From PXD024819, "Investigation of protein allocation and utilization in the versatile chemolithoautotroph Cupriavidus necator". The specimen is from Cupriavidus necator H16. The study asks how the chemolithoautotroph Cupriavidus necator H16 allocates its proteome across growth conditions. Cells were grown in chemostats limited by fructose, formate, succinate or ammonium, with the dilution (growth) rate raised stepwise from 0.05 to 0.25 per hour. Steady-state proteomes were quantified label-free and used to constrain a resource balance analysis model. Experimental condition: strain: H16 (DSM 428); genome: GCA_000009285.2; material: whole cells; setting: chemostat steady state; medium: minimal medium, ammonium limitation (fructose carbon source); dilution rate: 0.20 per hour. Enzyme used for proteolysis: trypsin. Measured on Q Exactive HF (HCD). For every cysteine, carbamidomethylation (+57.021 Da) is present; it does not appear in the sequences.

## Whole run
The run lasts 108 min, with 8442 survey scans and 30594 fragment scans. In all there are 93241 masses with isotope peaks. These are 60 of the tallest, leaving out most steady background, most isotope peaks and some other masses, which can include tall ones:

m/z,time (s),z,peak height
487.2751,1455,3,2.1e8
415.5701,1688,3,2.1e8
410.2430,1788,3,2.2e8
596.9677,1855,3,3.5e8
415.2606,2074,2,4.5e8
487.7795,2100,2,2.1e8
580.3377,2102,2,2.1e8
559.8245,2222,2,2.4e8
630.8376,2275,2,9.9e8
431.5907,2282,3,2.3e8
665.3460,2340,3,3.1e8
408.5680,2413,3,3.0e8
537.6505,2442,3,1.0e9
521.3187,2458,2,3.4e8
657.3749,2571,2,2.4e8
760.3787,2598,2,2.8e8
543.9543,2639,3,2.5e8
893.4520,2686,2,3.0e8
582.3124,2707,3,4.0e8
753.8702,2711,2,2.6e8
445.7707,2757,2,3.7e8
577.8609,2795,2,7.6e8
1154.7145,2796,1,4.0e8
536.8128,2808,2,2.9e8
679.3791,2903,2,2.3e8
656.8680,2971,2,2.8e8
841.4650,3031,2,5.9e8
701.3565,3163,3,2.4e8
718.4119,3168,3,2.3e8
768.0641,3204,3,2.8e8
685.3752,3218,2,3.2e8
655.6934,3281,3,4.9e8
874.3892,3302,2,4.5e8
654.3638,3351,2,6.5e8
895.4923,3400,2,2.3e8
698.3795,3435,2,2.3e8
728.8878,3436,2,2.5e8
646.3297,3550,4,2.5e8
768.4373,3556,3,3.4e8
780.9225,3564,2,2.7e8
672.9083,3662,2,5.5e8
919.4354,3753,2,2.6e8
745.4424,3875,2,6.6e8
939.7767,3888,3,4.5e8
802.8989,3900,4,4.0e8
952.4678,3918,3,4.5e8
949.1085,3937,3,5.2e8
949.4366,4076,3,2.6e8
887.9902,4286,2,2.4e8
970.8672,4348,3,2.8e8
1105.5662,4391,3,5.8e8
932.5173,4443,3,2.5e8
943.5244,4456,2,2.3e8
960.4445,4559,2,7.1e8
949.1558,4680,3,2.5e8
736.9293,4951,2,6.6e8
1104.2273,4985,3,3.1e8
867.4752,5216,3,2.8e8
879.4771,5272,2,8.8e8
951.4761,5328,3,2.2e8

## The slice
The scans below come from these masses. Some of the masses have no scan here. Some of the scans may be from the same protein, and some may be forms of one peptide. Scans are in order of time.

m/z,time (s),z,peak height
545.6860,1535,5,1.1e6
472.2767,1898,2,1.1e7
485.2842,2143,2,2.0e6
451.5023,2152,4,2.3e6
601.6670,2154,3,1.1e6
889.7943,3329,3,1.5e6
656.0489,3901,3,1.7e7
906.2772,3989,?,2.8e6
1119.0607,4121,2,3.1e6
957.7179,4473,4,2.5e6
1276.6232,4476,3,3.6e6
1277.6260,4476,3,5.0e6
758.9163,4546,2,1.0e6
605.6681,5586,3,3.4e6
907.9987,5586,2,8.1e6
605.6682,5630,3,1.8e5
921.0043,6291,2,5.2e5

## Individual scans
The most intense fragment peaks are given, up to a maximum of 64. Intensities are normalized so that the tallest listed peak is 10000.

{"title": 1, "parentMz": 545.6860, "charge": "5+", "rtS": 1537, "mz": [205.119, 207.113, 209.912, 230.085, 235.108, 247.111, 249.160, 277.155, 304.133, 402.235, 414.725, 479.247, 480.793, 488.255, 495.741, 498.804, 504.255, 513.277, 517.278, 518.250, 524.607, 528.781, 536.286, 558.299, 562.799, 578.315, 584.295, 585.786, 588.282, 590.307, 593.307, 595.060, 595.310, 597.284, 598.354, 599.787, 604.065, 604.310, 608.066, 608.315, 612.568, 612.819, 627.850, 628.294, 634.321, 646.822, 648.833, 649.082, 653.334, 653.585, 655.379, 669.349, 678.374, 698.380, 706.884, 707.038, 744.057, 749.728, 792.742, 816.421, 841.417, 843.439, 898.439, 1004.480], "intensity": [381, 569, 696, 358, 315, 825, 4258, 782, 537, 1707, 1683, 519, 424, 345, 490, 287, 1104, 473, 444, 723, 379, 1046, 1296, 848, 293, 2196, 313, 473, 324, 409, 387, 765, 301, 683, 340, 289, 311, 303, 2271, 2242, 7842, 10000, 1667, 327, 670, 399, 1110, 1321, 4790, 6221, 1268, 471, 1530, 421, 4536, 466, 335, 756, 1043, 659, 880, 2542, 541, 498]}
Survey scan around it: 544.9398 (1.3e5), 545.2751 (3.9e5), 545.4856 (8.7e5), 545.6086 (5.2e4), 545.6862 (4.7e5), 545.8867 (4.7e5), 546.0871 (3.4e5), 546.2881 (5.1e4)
Peak assignments:
  249.160 a2
  277.155 b2
  414.725 y8^2+
  479.247 y9^2+
  513.277 LRQD internal
  517.278 y15^3+
  528.781 y10^2+
  536.286 y16^3+
  558.299 y6
  578.315 y11^2+
  627.850 y12^2+
  669.349 y19^3+
  678.374 y13^2+
  706.884 y14^2+
  707.038 y20^3+
  749.728 y21^3+
  792.742 y22^3+
  816.421 y23^3+
Proposed peptides: {"LYAEQLRQDGHGTVVVENRPGASAR at M+1": 0.99}
From: Probable extra-cytoplasmic solute receptor (H16_A1883, Q0KAI7)

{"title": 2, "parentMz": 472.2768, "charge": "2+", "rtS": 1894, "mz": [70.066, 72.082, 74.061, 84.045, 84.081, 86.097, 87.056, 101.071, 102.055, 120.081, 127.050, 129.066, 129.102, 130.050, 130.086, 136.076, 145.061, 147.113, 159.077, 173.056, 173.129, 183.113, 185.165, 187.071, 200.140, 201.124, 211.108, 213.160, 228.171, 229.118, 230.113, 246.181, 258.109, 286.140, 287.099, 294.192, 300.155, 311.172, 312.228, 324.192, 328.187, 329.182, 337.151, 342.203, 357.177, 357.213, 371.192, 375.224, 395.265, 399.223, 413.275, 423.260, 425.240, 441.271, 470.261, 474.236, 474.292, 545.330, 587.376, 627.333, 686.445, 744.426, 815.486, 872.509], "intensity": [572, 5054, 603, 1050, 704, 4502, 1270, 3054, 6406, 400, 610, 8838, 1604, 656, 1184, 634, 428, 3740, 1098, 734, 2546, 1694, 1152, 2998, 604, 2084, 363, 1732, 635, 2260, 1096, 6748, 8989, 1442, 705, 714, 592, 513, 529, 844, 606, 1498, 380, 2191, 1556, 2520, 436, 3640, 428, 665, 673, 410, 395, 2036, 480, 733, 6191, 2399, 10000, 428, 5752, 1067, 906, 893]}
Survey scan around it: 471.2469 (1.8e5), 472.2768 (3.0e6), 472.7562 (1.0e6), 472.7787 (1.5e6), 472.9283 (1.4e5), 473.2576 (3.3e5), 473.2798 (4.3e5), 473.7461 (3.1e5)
Peak assignments:
  72.082 immonium V
  84.045 immonium E-18
  84.081 immonium K-17
  86.097 immonium L/I
  101.071 a2
  102.055 immonium E
  129.066 b2
  129.102 y1-18
  130.086 y1-17
  147.113 y1
  159.077 GE-28 internal
  185.165 VL-28 internal
  187.071 GE internal
  201.124 EV-28 internal
  211.108 EV-18 internal
  213.160 VL internal
  228.171 y2-18
  229.118 EV internal
  230.113 a3
  246.181 y2
  258.109 b3
  286.140 GEV internal
  294.192 y5^2+
  312.228 VLV internal
  324.192 EVL-18 internal
  328.187 VEV internal
  329.182 a4
  342.203 EVL internal
  357.177 b4
  357.213 y3-18
  375.224 y3
  399.223 GEVL internal
  441.271 EVLV internal
  470.261 b5
  474.292 y4
  587.376 y5
  686.445 y6
  815.486 y7
  872.509 y8
Proposed peptides: {"AGEVLVEVK": 0.99}
From: S-(hydroxymethyl)glutathione dehydrogenase (adhC, Q0K1Y8)

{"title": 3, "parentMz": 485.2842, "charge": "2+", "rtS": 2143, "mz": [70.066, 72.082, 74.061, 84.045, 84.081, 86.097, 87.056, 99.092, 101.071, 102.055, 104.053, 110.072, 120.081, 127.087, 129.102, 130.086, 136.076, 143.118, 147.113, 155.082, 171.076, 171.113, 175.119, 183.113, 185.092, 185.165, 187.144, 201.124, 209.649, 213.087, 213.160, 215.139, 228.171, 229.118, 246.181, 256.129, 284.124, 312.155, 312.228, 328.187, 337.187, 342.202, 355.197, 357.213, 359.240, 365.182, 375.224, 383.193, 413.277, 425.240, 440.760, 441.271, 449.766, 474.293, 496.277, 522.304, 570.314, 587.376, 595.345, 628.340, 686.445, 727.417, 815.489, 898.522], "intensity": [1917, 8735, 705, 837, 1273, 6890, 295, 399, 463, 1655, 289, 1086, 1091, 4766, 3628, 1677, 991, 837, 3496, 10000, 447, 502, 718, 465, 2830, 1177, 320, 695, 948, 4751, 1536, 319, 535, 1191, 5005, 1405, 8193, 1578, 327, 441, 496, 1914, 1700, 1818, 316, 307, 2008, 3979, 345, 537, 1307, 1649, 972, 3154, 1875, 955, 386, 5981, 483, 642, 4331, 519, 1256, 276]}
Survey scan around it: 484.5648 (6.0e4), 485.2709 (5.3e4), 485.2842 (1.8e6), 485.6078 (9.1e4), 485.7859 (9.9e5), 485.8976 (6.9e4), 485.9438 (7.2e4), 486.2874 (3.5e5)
Peak assignments: none
Proposed peptides: no peptide assigned

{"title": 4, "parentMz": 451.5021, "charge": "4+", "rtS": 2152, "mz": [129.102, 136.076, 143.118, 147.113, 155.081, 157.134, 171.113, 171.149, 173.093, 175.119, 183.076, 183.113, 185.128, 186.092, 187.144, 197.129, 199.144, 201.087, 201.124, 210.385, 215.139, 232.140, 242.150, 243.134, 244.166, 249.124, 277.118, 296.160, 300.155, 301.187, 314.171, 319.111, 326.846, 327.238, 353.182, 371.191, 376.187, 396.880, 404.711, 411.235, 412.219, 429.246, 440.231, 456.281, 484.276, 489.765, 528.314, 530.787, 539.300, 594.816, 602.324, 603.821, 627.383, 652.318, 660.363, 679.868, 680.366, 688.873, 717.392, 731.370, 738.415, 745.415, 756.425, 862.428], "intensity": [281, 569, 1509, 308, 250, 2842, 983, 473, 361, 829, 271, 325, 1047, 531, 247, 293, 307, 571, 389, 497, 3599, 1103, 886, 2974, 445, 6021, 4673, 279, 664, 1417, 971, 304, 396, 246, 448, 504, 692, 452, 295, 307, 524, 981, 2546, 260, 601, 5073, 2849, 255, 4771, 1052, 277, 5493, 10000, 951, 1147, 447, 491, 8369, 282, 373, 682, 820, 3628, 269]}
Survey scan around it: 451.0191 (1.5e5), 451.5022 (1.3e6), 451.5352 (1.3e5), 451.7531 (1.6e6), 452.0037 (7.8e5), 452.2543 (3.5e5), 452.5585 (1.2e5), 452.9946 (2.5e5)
Peak assignments:
  143.118 LG-28 internal
  155.081 PG internal
  157.134 AL-28 internal
  171.113 LG internal
  171.149 VV-28 internal
  173.093 EA-28 internal
  175.119 y1
  183.076 EA-18 internal
  185.128 AL internal
  199.144 VV internal
  201.087 EA internal
  215.139 a2
  232.140 y2
  242.150 ALG internal
  243.134 b2
  296.160 b3-18
  300.155 GLE internal
  314.171 b3
  326.846 y9^3+
  371.191 EALG internal
  404.711 y7^2+
  440.231 y8^2+
  456.281 a5
  484.276 b5
  489.765 y9^2+
  530.787 y10-17^2+
  539.300 y10^2+
  594.816 y11-18^2+
  603.821 y11^2+
  652.318 y6
  660.363 y12^2+
  679.868 y13-18^2+
  680.366 y13-17^2+
  688.873 y13^2+
  745.415 y14^2+
  862.428 y8-17
Proposed peptides: {"LEALGLEVVARPGHEGR": 0.99}
From: Probable extra-cytoplasmic solute receptor (H16_A1883, Q0KAI7)

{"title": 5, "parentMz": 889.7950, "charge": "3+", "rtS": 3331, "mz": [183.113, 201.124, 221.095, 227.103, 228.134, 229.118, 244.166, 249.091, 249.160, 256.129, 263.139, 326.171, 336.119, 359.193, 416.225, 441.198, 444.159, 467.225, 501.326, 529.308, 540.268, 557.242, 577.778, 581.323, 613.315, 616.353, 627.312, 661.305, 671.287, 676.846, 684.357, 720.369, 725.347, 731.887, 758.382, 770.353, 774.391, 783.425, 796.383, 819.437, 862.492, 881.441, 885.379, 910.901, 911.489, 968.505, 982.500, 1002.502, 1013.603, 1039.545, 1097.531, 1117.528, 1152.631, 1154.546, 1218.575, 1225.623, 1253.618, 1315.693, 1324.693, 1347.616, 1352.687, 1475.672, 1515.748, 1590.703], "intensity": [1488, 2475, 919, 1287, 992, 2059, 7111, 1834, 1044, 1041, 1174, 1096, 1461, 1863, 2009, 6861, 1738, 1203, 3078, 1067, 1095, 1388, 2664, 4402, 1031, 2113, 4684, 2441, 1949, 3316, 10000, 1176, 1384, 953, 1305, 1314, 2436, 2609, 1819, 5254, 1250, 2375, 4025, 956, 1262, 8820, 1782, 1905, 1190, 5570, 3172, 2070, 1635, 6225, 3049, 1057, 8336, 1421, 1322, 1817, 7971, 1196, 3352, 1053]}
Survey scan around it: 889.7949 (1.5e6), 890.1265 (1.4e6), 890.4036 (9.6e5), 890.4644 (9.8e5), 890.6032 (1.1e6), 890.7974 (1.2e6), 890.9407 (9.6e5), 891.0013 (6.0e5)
Peak assignments:
  183.113 LS-18 internal
  201.124 LS internal
  227.103 PE internal
  228.134 QV internal
  229.118 EV internal
  244.166 y2
  263.139 VY internal
  326.171 VPE internal
  336.119 YN[Deamidated]G internal
  359.193 y3
  441.198 PEVD internal
  577.778 b10^2+
  627.312 b11^2+
  676.846 b12^2+
  684.357 y6
  720.369 b6
  758.382 b13^2+
  783.425 y7
  819.437 b7
  911.489 y8
  968.505 y9
  982.500 b8
  1039.545 y10
  1097.531 b9
  1152.631 y11
  1154.546 b10
  1225.623 a11
  1253.618 b11
  1315.693 y12
  1324.693 a12
  1352.687 b12
  1515.748 b13
Proposed peptides: {"RLSEYAVYN[Deamidated]GVVYLAGQVPEVDPK": 0.99}
From: Putative translation initiation inhibitor,yjgFfamily (tdcF, Q0KBZ5)

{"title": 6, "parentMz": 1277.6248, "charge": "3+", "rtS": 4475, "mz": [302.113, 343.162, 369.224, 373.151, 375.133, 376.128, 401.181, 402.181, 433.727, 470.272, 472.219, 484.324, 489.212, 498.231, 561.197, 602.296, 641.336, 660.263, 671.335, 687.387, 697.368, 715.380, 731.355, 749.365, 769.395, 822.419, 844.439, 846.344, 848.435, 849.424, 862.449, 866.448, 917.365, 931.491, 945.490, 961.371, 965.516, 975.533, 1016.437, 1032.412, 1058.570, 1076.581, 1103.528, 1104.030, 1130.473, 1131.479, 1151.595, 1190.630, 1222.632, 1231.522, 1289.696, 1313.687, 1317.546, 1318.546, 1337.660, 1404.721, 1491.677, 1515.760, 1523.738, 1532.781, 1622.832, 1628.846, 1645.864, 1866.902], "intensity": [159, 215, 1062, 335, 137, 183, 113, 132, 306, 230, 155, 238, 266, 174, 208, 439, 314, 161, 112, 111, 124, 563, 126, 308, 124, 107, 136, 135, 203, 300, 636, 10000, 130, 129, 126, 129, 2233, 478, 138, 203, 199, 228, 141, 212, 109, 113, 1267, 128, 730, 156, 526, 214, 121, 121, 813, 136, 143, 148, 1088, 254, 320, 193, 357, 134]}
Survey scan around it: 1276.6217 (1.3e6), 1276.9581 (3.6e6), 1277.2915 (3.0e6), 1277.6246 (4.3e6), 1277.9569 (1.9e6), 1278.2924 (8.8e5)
Peak assignments:
  302.113 WD internal
  343.162 VDQ internal
  369.224 y3
  373.151 WDA internal
  375.133 EMN internal
  376.128 SCQ internal
  401.181 VWD internal
  402.181 CQI internal
  433.727 y8^2+
  470.272 y4
  472.219 VWDA internal
  489.212 LSCQ internal
  498.231 PQGNT internal
  602.296 b5
  641.336 y6
  687.387 a6
  697.368 b6-18
  715.380 b6
  769.395 y7
  844.439 b7-18
  848.435 y8-18
  849.424 y8-17
  862.449 b7
  866.448 y8
  965.516 y9
  975.533 b8
  1058.570 b9-18
  1076.581 b9
  1151.595 y10
  1190.630 b10
  1222.632 y11
  1289.696 b11
  1337.660 y12
  1404.721 b12
  1515.760 b13-17
  1523.738 y13
  1532.781 b13
  1628.846 b14-17
  1645.864 b14
Proposed peptides: {"ILSCQIFLTNVDQIGEMNEVWDAWVPQGNTPPR at M+3": 0.98}
From: Putative translation initiation inhibitor,yjgFfamily (tdcF, Q0KBZ5)

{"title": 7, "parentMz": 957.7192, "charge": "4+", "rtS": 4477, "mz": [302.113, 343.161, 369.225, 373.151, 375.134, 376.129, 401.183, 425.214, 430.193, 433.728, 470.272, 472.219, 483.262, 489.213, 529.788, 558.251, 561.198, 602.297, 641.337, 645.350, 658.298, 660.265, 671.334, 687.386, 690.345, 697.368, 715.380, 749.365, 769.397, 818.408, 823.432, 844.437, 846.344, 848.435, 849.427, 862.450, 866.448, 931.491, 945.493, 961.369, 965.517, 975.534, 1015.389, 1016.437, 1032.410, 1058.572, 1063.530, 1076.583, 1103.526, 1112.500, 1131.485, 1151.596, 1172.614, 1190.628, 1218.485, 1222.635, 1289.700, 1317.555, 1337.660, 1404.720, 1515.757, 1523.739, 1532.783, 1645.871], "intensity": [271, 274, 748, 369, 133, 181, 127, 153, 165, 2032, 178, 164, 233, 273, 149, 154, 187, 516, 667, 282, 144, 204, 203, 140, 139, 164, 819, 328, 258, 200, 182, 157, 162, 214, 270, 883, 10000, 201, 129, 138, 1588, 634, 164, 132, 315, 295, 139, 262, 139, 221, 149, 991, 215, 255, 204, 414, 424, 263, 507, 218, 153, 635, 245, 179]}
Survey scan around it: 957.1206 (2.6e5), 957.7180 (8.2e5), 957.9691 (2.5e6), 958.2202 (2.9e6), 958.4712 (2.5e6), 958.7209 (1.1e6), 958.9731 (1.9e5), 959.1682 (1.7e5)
Peak assignments:
  302.113 WD internal
  343.161 VDQ internal
  369.225 y3
  373.151 WDA internal
  375.134 EMN internal
  376.129 SCQ internal
  401.183 VWD internal
  425.214 y8-17^2+
  430.193 TNVD internal
  433.728 y8^2+
  470.272 y4
  472.219 VWDA internal
  483.262 y9^2+
  489.213 LSCQ internal
  602.297 b5
  641.337 y6
  687.386 a6
  697.368 b6-18
  715.380 b6
  769.397 y7
  844.437 b7-18
  848.435 y8-18
  849.427 y8-17
  862.450 b7
  866.448 y8
  965.517 y9
  975.534 b8
  1058.572 b9-18
  1076.583 b9
  1151.596 y10
  1172.614 b10-18
  1190.628 b10
  1222.635 y11
  1289.700 b11
  1337.660 y12
  1404.720 b12
  1515.757 b13-17
  1523.739 y13
  1532.783 b13
  1645.871 b14
Proposed peptides: {"ILSCQIFLTNVDQIGEMNEVWDAWVPQGNTPPR": 0.99}
From: Putative translation initiation inhibitor,yjgFfamily (tdcF, Q0KBZ5)

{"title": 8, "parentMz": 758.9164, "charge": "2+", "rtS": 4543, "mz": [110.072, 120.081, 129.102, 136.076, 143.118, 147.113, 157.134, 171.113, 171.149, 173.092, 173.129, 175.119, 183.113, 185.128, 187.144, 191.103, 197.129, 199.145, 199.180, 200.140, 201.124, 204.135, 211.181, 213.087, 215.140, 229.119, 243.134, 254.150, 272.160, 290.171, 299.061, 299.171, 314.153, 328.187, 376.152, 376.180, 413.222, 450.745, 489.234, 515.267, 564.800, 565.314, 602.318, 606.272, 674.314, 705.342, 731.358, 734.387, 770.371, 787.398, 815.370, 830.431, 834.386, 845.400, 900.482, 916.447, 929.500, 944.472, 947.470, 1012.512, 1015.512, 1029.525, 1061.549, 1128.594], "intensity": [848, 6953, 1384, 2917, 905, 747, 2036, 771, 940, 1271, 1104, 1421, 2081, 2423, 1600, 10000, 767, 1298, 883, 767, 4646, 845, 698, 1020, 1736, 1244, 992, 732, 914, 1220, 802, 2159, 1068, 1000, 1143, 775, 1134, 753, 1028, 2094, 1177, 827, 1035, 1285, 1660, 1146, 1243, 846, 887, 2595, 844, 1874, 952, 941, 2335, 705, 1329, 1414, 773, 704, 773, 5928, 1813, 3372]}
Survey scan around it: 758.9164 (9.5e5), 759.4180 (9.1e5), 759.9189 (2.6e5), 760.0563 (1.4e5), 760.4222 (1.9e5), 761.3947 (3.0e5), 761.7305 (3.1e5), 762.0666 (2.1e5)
Peak assignments:
  136.076 immonium Y
  157.134 a2
  173.092 y2-18
  185.128 b2
  191.103 y2
  272.160 y3-18
  290.171 y3
  299.171 b3
  328.187 EVV internal
  376.152 PDY internal
  489.234 PDYL internal
  602.318 PDYLI internal
  674.314 b6
  731.358 PDYLIE internal
  770.371 b7-17
  787.398 b7
  900.482 b8
  1029.525 b9
  1128.594 b10
Proposed peptides: {"LANPDYLIEVVVTA": 0.99}
From: Putative translation initiation inhibitor,yjgFfamily (tdcF, Q0KBZ5)

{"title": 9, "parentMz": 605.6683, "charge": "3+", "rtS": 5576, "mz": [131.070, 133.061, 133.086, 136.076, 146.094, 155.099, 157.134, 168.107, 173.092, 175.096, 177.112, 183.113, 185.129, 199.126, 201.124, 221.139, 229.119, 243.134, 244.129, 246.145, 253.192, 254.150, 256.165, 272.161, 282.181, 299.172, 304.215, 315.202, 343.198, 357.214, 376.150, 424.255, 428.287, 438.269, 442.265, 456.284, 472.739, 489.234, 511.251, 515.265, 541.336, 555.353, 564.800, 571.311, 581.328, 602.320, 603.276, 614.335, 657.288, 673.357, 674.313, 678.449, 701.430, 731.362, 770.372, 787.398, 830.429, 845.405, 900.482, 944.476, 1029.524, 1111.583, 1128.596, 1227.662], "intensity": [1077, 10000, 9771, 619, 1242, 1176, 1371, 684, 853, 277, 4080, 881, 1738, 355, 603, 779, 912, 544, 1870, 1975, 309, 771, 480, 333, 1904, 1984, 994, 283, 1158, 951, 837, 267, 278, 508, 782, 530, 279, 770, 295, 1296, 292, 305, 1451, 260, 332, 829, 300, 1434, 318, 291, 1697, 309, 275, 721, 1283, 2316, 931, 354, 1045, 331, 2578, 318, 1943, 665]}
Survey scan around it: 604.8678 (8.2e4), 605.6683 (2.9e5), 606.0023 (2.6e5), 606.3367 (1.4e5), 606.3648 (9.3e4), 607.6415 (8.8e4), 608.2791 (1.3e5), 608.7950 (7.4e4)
Relative to scan 8, this peptide measures about 298.16 Da heavier. Shared peaks include scan 8's b2, b3, b6, b7, b8, b9 and b10.
Peak assignments:
  133.061 y1
  136.076 immonium Y
  157.134 a2
  173.092 TA internal
  183.113 VT-18 internal
  185.129 b2
  201.124 VT internal
  229.119 y2-17
  243.134 IE internal
  244.129 TAA internal
  246.145 y2
  254.150 VTA-18 internal
  256.165 AAL internal
  272.161 VTA internal
  299.172 b3
  343.198 VTAA internal
  357.214 TAAL internal
  376.150 PDY internal
  489.234 PDYL internal
  511.251 b5
  571.311 y6-17
  602.320 PDYLI internal
  657.288 b6-17
  674.313 b6
  731.362 PDYLIE internal
  770.372 b7-17
  787.398 b7
  900.482 b8
  1029.524 b9
  1128.596 b10
  1227.662 b11
Proposed peptides: {"LANPDYLIEVVVTAALN": 0.99}
From: Putative translation initiation inhibitor,yjgFfamily (tdcF, Q0KBZ5)

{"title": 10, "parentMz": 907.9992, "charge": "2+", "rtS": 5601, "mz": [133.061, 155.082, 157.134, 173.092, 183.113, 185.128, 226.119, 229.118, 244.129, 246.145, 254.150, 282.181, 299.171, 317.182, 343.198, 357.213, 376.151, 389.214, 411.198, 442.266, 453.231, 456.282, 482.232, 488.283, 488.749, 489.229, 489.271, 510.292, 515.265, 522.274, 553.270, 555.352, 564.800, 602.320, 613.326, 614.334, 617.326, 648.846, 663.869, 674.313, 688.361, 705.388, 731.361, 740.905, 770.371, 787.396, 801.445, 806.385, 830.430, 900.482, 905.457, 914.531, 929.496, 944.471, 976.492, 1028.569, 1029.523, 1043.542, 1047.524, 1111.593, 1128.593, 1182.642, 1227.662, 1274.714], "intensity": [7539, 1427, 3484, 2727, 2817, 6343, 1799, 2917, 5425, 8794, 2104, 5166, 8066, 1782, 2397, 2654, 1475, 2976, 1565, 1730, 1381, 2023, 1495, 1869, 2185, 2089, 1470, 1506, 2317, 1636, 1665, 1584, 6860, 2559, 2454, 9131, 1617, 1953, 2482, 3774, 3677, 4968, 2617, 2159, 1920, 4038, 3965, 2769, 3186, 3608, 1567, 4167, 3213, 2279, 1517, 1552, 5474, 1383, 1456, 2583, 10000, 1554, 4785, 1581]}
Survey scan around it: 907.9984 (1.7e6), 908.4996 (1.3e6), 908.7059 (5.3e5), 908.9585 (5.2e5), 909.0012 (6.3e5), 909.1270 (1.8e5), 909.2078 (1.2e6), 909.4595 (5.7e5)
The same neutral mass as scan 9, in a different charge state and at about the same time. Shared peaks include scan 9's b6, b7, b8, b9, b10, b11, y1 and y2.
Peak assignments:
  133.061 y1
  157.134 a2
  185.128 b2
  226.119 TAA-18 internal
  229.118 y2-17
  244.129 TAA internal
  246.145 y2
  299.171 b3
  317.182 y3
  343.198 VTAA internal
  357.213 TAAL internal
  376.151 PDY internal
  489.271 y5
  602.320 PDYLI internal
  674.313 b6
  731.361 PDYLIE internal
  770.371 b7-17
  787.396 b7
  900.482 b8
  1029.523 b9
  1128.593 b10
  1227.662 b11
Proposed peptides: {"LANPDYLIEVVVTAALN": 0.99}
From: Putative translation initiation inhibitor,yjgFfamily (tdcF, Q0KBZ5)

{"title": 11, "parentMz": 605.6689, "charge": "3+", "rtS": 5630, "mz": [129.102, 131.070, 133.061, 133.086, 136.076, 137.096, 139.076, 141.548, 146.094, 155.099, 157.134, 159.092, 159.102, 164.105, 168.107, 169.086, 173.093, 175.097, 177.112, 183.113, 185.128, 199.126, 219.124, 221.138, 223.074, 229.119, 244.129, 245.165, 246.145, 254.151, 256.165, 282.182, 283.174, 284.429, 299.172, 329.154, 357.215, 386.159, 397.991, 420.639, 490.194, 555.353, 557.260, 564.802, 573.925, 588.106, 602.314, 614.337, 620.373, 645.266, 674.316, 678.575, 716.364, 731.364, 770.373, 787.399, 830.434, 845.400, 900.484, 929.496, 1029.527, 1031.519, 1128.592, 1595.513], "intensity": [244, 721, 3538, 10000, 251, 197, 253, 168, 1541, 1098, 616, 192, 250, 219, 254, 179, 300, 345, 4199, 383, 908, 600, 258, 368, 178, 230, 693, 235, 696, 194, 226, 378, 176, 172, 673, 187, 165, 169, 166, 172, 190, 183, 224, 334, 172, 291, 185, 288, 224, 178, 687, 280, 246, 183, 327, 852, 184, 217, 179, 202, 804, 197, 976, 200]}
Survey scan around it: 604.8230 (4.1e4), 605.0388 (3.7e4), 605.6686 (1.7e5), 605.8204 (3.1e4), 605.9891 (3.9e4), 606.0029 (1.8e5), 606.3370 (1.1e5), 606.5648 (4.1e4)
The same neutral mass as scan 10, at another charge and at about the same time. Shared peaks include scan 10's b3, b6, b7, b8, b9, b10, y1 and y2.
Peak assignments:
  133.061 y1
  136.076 immonium Y
  157.134 a2
  185.128 b2
  229.119 y2-17
  244.129 TAA internal
  246.145 y2
  256.165 AAL internal
  299.172 b3
  357.215 TAAL internal
  490.194 NPDY internal
  674.316 b6
  731.364 PDYLIE internal
  770.373 b7-17
  787.399 b7
  900.484 b8
  1029.527 b9
  1128.592 b10
Proposed peptides: {"LANPDYLIEVVVTAALN": 0.99}
From: Putative translation initiation inhibitor,yjgFfamily (tdcF, Q0KBZ5)

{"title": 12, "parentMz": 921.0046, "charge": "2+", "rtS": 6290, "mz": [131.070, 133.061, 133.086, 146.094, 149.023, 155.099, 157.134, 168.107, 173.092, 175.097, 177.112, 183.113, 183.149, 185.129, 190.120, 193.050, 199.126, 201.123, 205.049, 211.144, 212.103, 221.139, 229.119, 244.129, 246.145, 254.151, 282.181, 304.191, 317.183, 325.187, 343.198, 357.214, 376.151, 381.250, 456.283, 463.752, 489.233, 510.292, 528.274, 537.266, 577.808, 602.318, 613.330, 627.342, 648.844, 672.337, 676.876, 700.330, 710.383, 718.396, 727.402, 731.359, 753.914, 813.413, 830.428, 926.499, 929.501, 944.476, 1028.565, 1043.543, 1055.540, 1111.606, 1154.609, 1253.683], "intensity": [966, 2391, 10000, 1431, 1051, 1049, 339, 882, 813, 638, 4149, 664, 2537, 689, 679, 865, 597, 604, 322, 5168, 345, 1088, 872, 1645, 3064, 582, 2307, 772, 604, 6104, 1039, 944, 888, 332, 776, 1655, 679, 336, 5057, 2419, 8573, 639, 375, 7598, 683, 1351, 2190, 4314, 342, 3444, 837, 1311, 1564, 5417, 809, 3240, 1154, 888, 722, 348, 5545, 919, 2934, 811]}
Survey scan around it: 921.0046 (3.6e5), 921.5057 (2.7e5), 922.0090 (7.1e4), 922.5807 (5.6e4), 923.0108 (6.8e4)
Against scan 11, this peptide measures about 26.01 Da heavier. Shared peaks include scan 11's y1 and y2. Moved by the same mass: that scan's b2 to 211.144, b3 to 325.187, b6 to 700.330, b7 to 813.413, b8 to 926.499.
Peak assignments:
  133.061 y1
  183.149 a2
  211.144 b2
  229.119 y2-17
  244.129 TAA internal
  246.145 y2
  317.183 y3
  325.187 b3
  343.198 VTAA internal
  357.214 TAAL internal
  376.151 PDY internal
  489.233 PDYL internal
  537.266 b5
  602.318 PDYLI internal
  672.337 a6
  700.330 b6
  731.359 PDYLIE internal
  813.413 b7
  926.499 b8
  1055.540 b9
  1154.609 b10
  1253.683 b11
Proposed peptides: {"[Delta:H(2)C(2)]-LANPDYLIEVVVTAALN": 0.90}
From: Putative translation initiation inhibitor,yjgFfamily (tdcF, Q0KBZ5)

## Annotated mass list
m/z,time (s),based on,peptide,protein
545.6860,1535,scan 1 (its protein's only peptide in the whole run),LYAEQLRQDGHGTVVVENRPGASAR at M+1,Probable extra-cytoplasmic solute receptor (Q0KAI7) (rests on one peptide)
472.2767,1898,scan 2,AGEVLVEVK,adhC
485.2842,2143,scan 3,not assigned,-
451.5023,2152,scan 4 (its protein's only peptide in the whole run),LEALGLEVVARPGHEGR,Probable extra-cytoplasmic solute receptor (Q0KAI7) (rests on one peptide)
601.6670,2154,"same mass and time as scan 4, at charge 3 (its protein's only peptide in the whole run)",LEALGLEVVARPGHEGR,Probable extra-cytoplasmic solute receptor (Q0KAI7) (rests on one peptide)
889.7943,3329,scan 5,RLSEYAVYN[Deamidated]GVVYLAGQVPEVDPK,tdcF
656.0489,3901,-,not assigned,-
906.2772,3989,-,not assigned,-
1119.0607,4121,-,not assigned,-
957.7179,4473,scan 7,ILSCQIFLTNVDQIGEMNEVWDAWVPQGNTPPR,tdcF
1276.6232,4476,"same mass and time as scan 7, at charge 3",ILSCQIFLTNVDQIGEMNEVWDAWVPQGNTPPR,tdcF
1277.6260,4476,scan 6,ILSCQIFLTNVDQIGEMNEVWDAWVPQGNTPPR at M+3,tdcF
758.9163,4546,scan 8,LANPDYLIEVVVTA,tdcF
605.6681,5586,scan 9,LANPDYLIEVVVTAALN,tdcF
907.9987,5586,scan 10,LANPDYLIEVVVTAALN,tdcF
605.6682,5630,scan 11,LANPDYLIEVVVTAALN,tdcF
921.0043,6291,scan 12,[Delta:H(2)C(2)]-LANPDYLIEVVVTAALN,tdcF

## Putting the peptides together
- Scans 1 and 4: 2 peptides of Probable extra-cytoplasmic solute receptor (H16_A1883, Q0KAI7). These scans cover residues 41-65 and 278-294 of its 317 residues.
- Scans 5, 6, 7, 8, 9, 10, 11 and 12: 4 peptides of Putative translation initiation inhibitor,yjgFfamily (tdcF, Q0KBZ5). These scans cover residues 29-52, 80-112 and 119-135 of its 135 residues.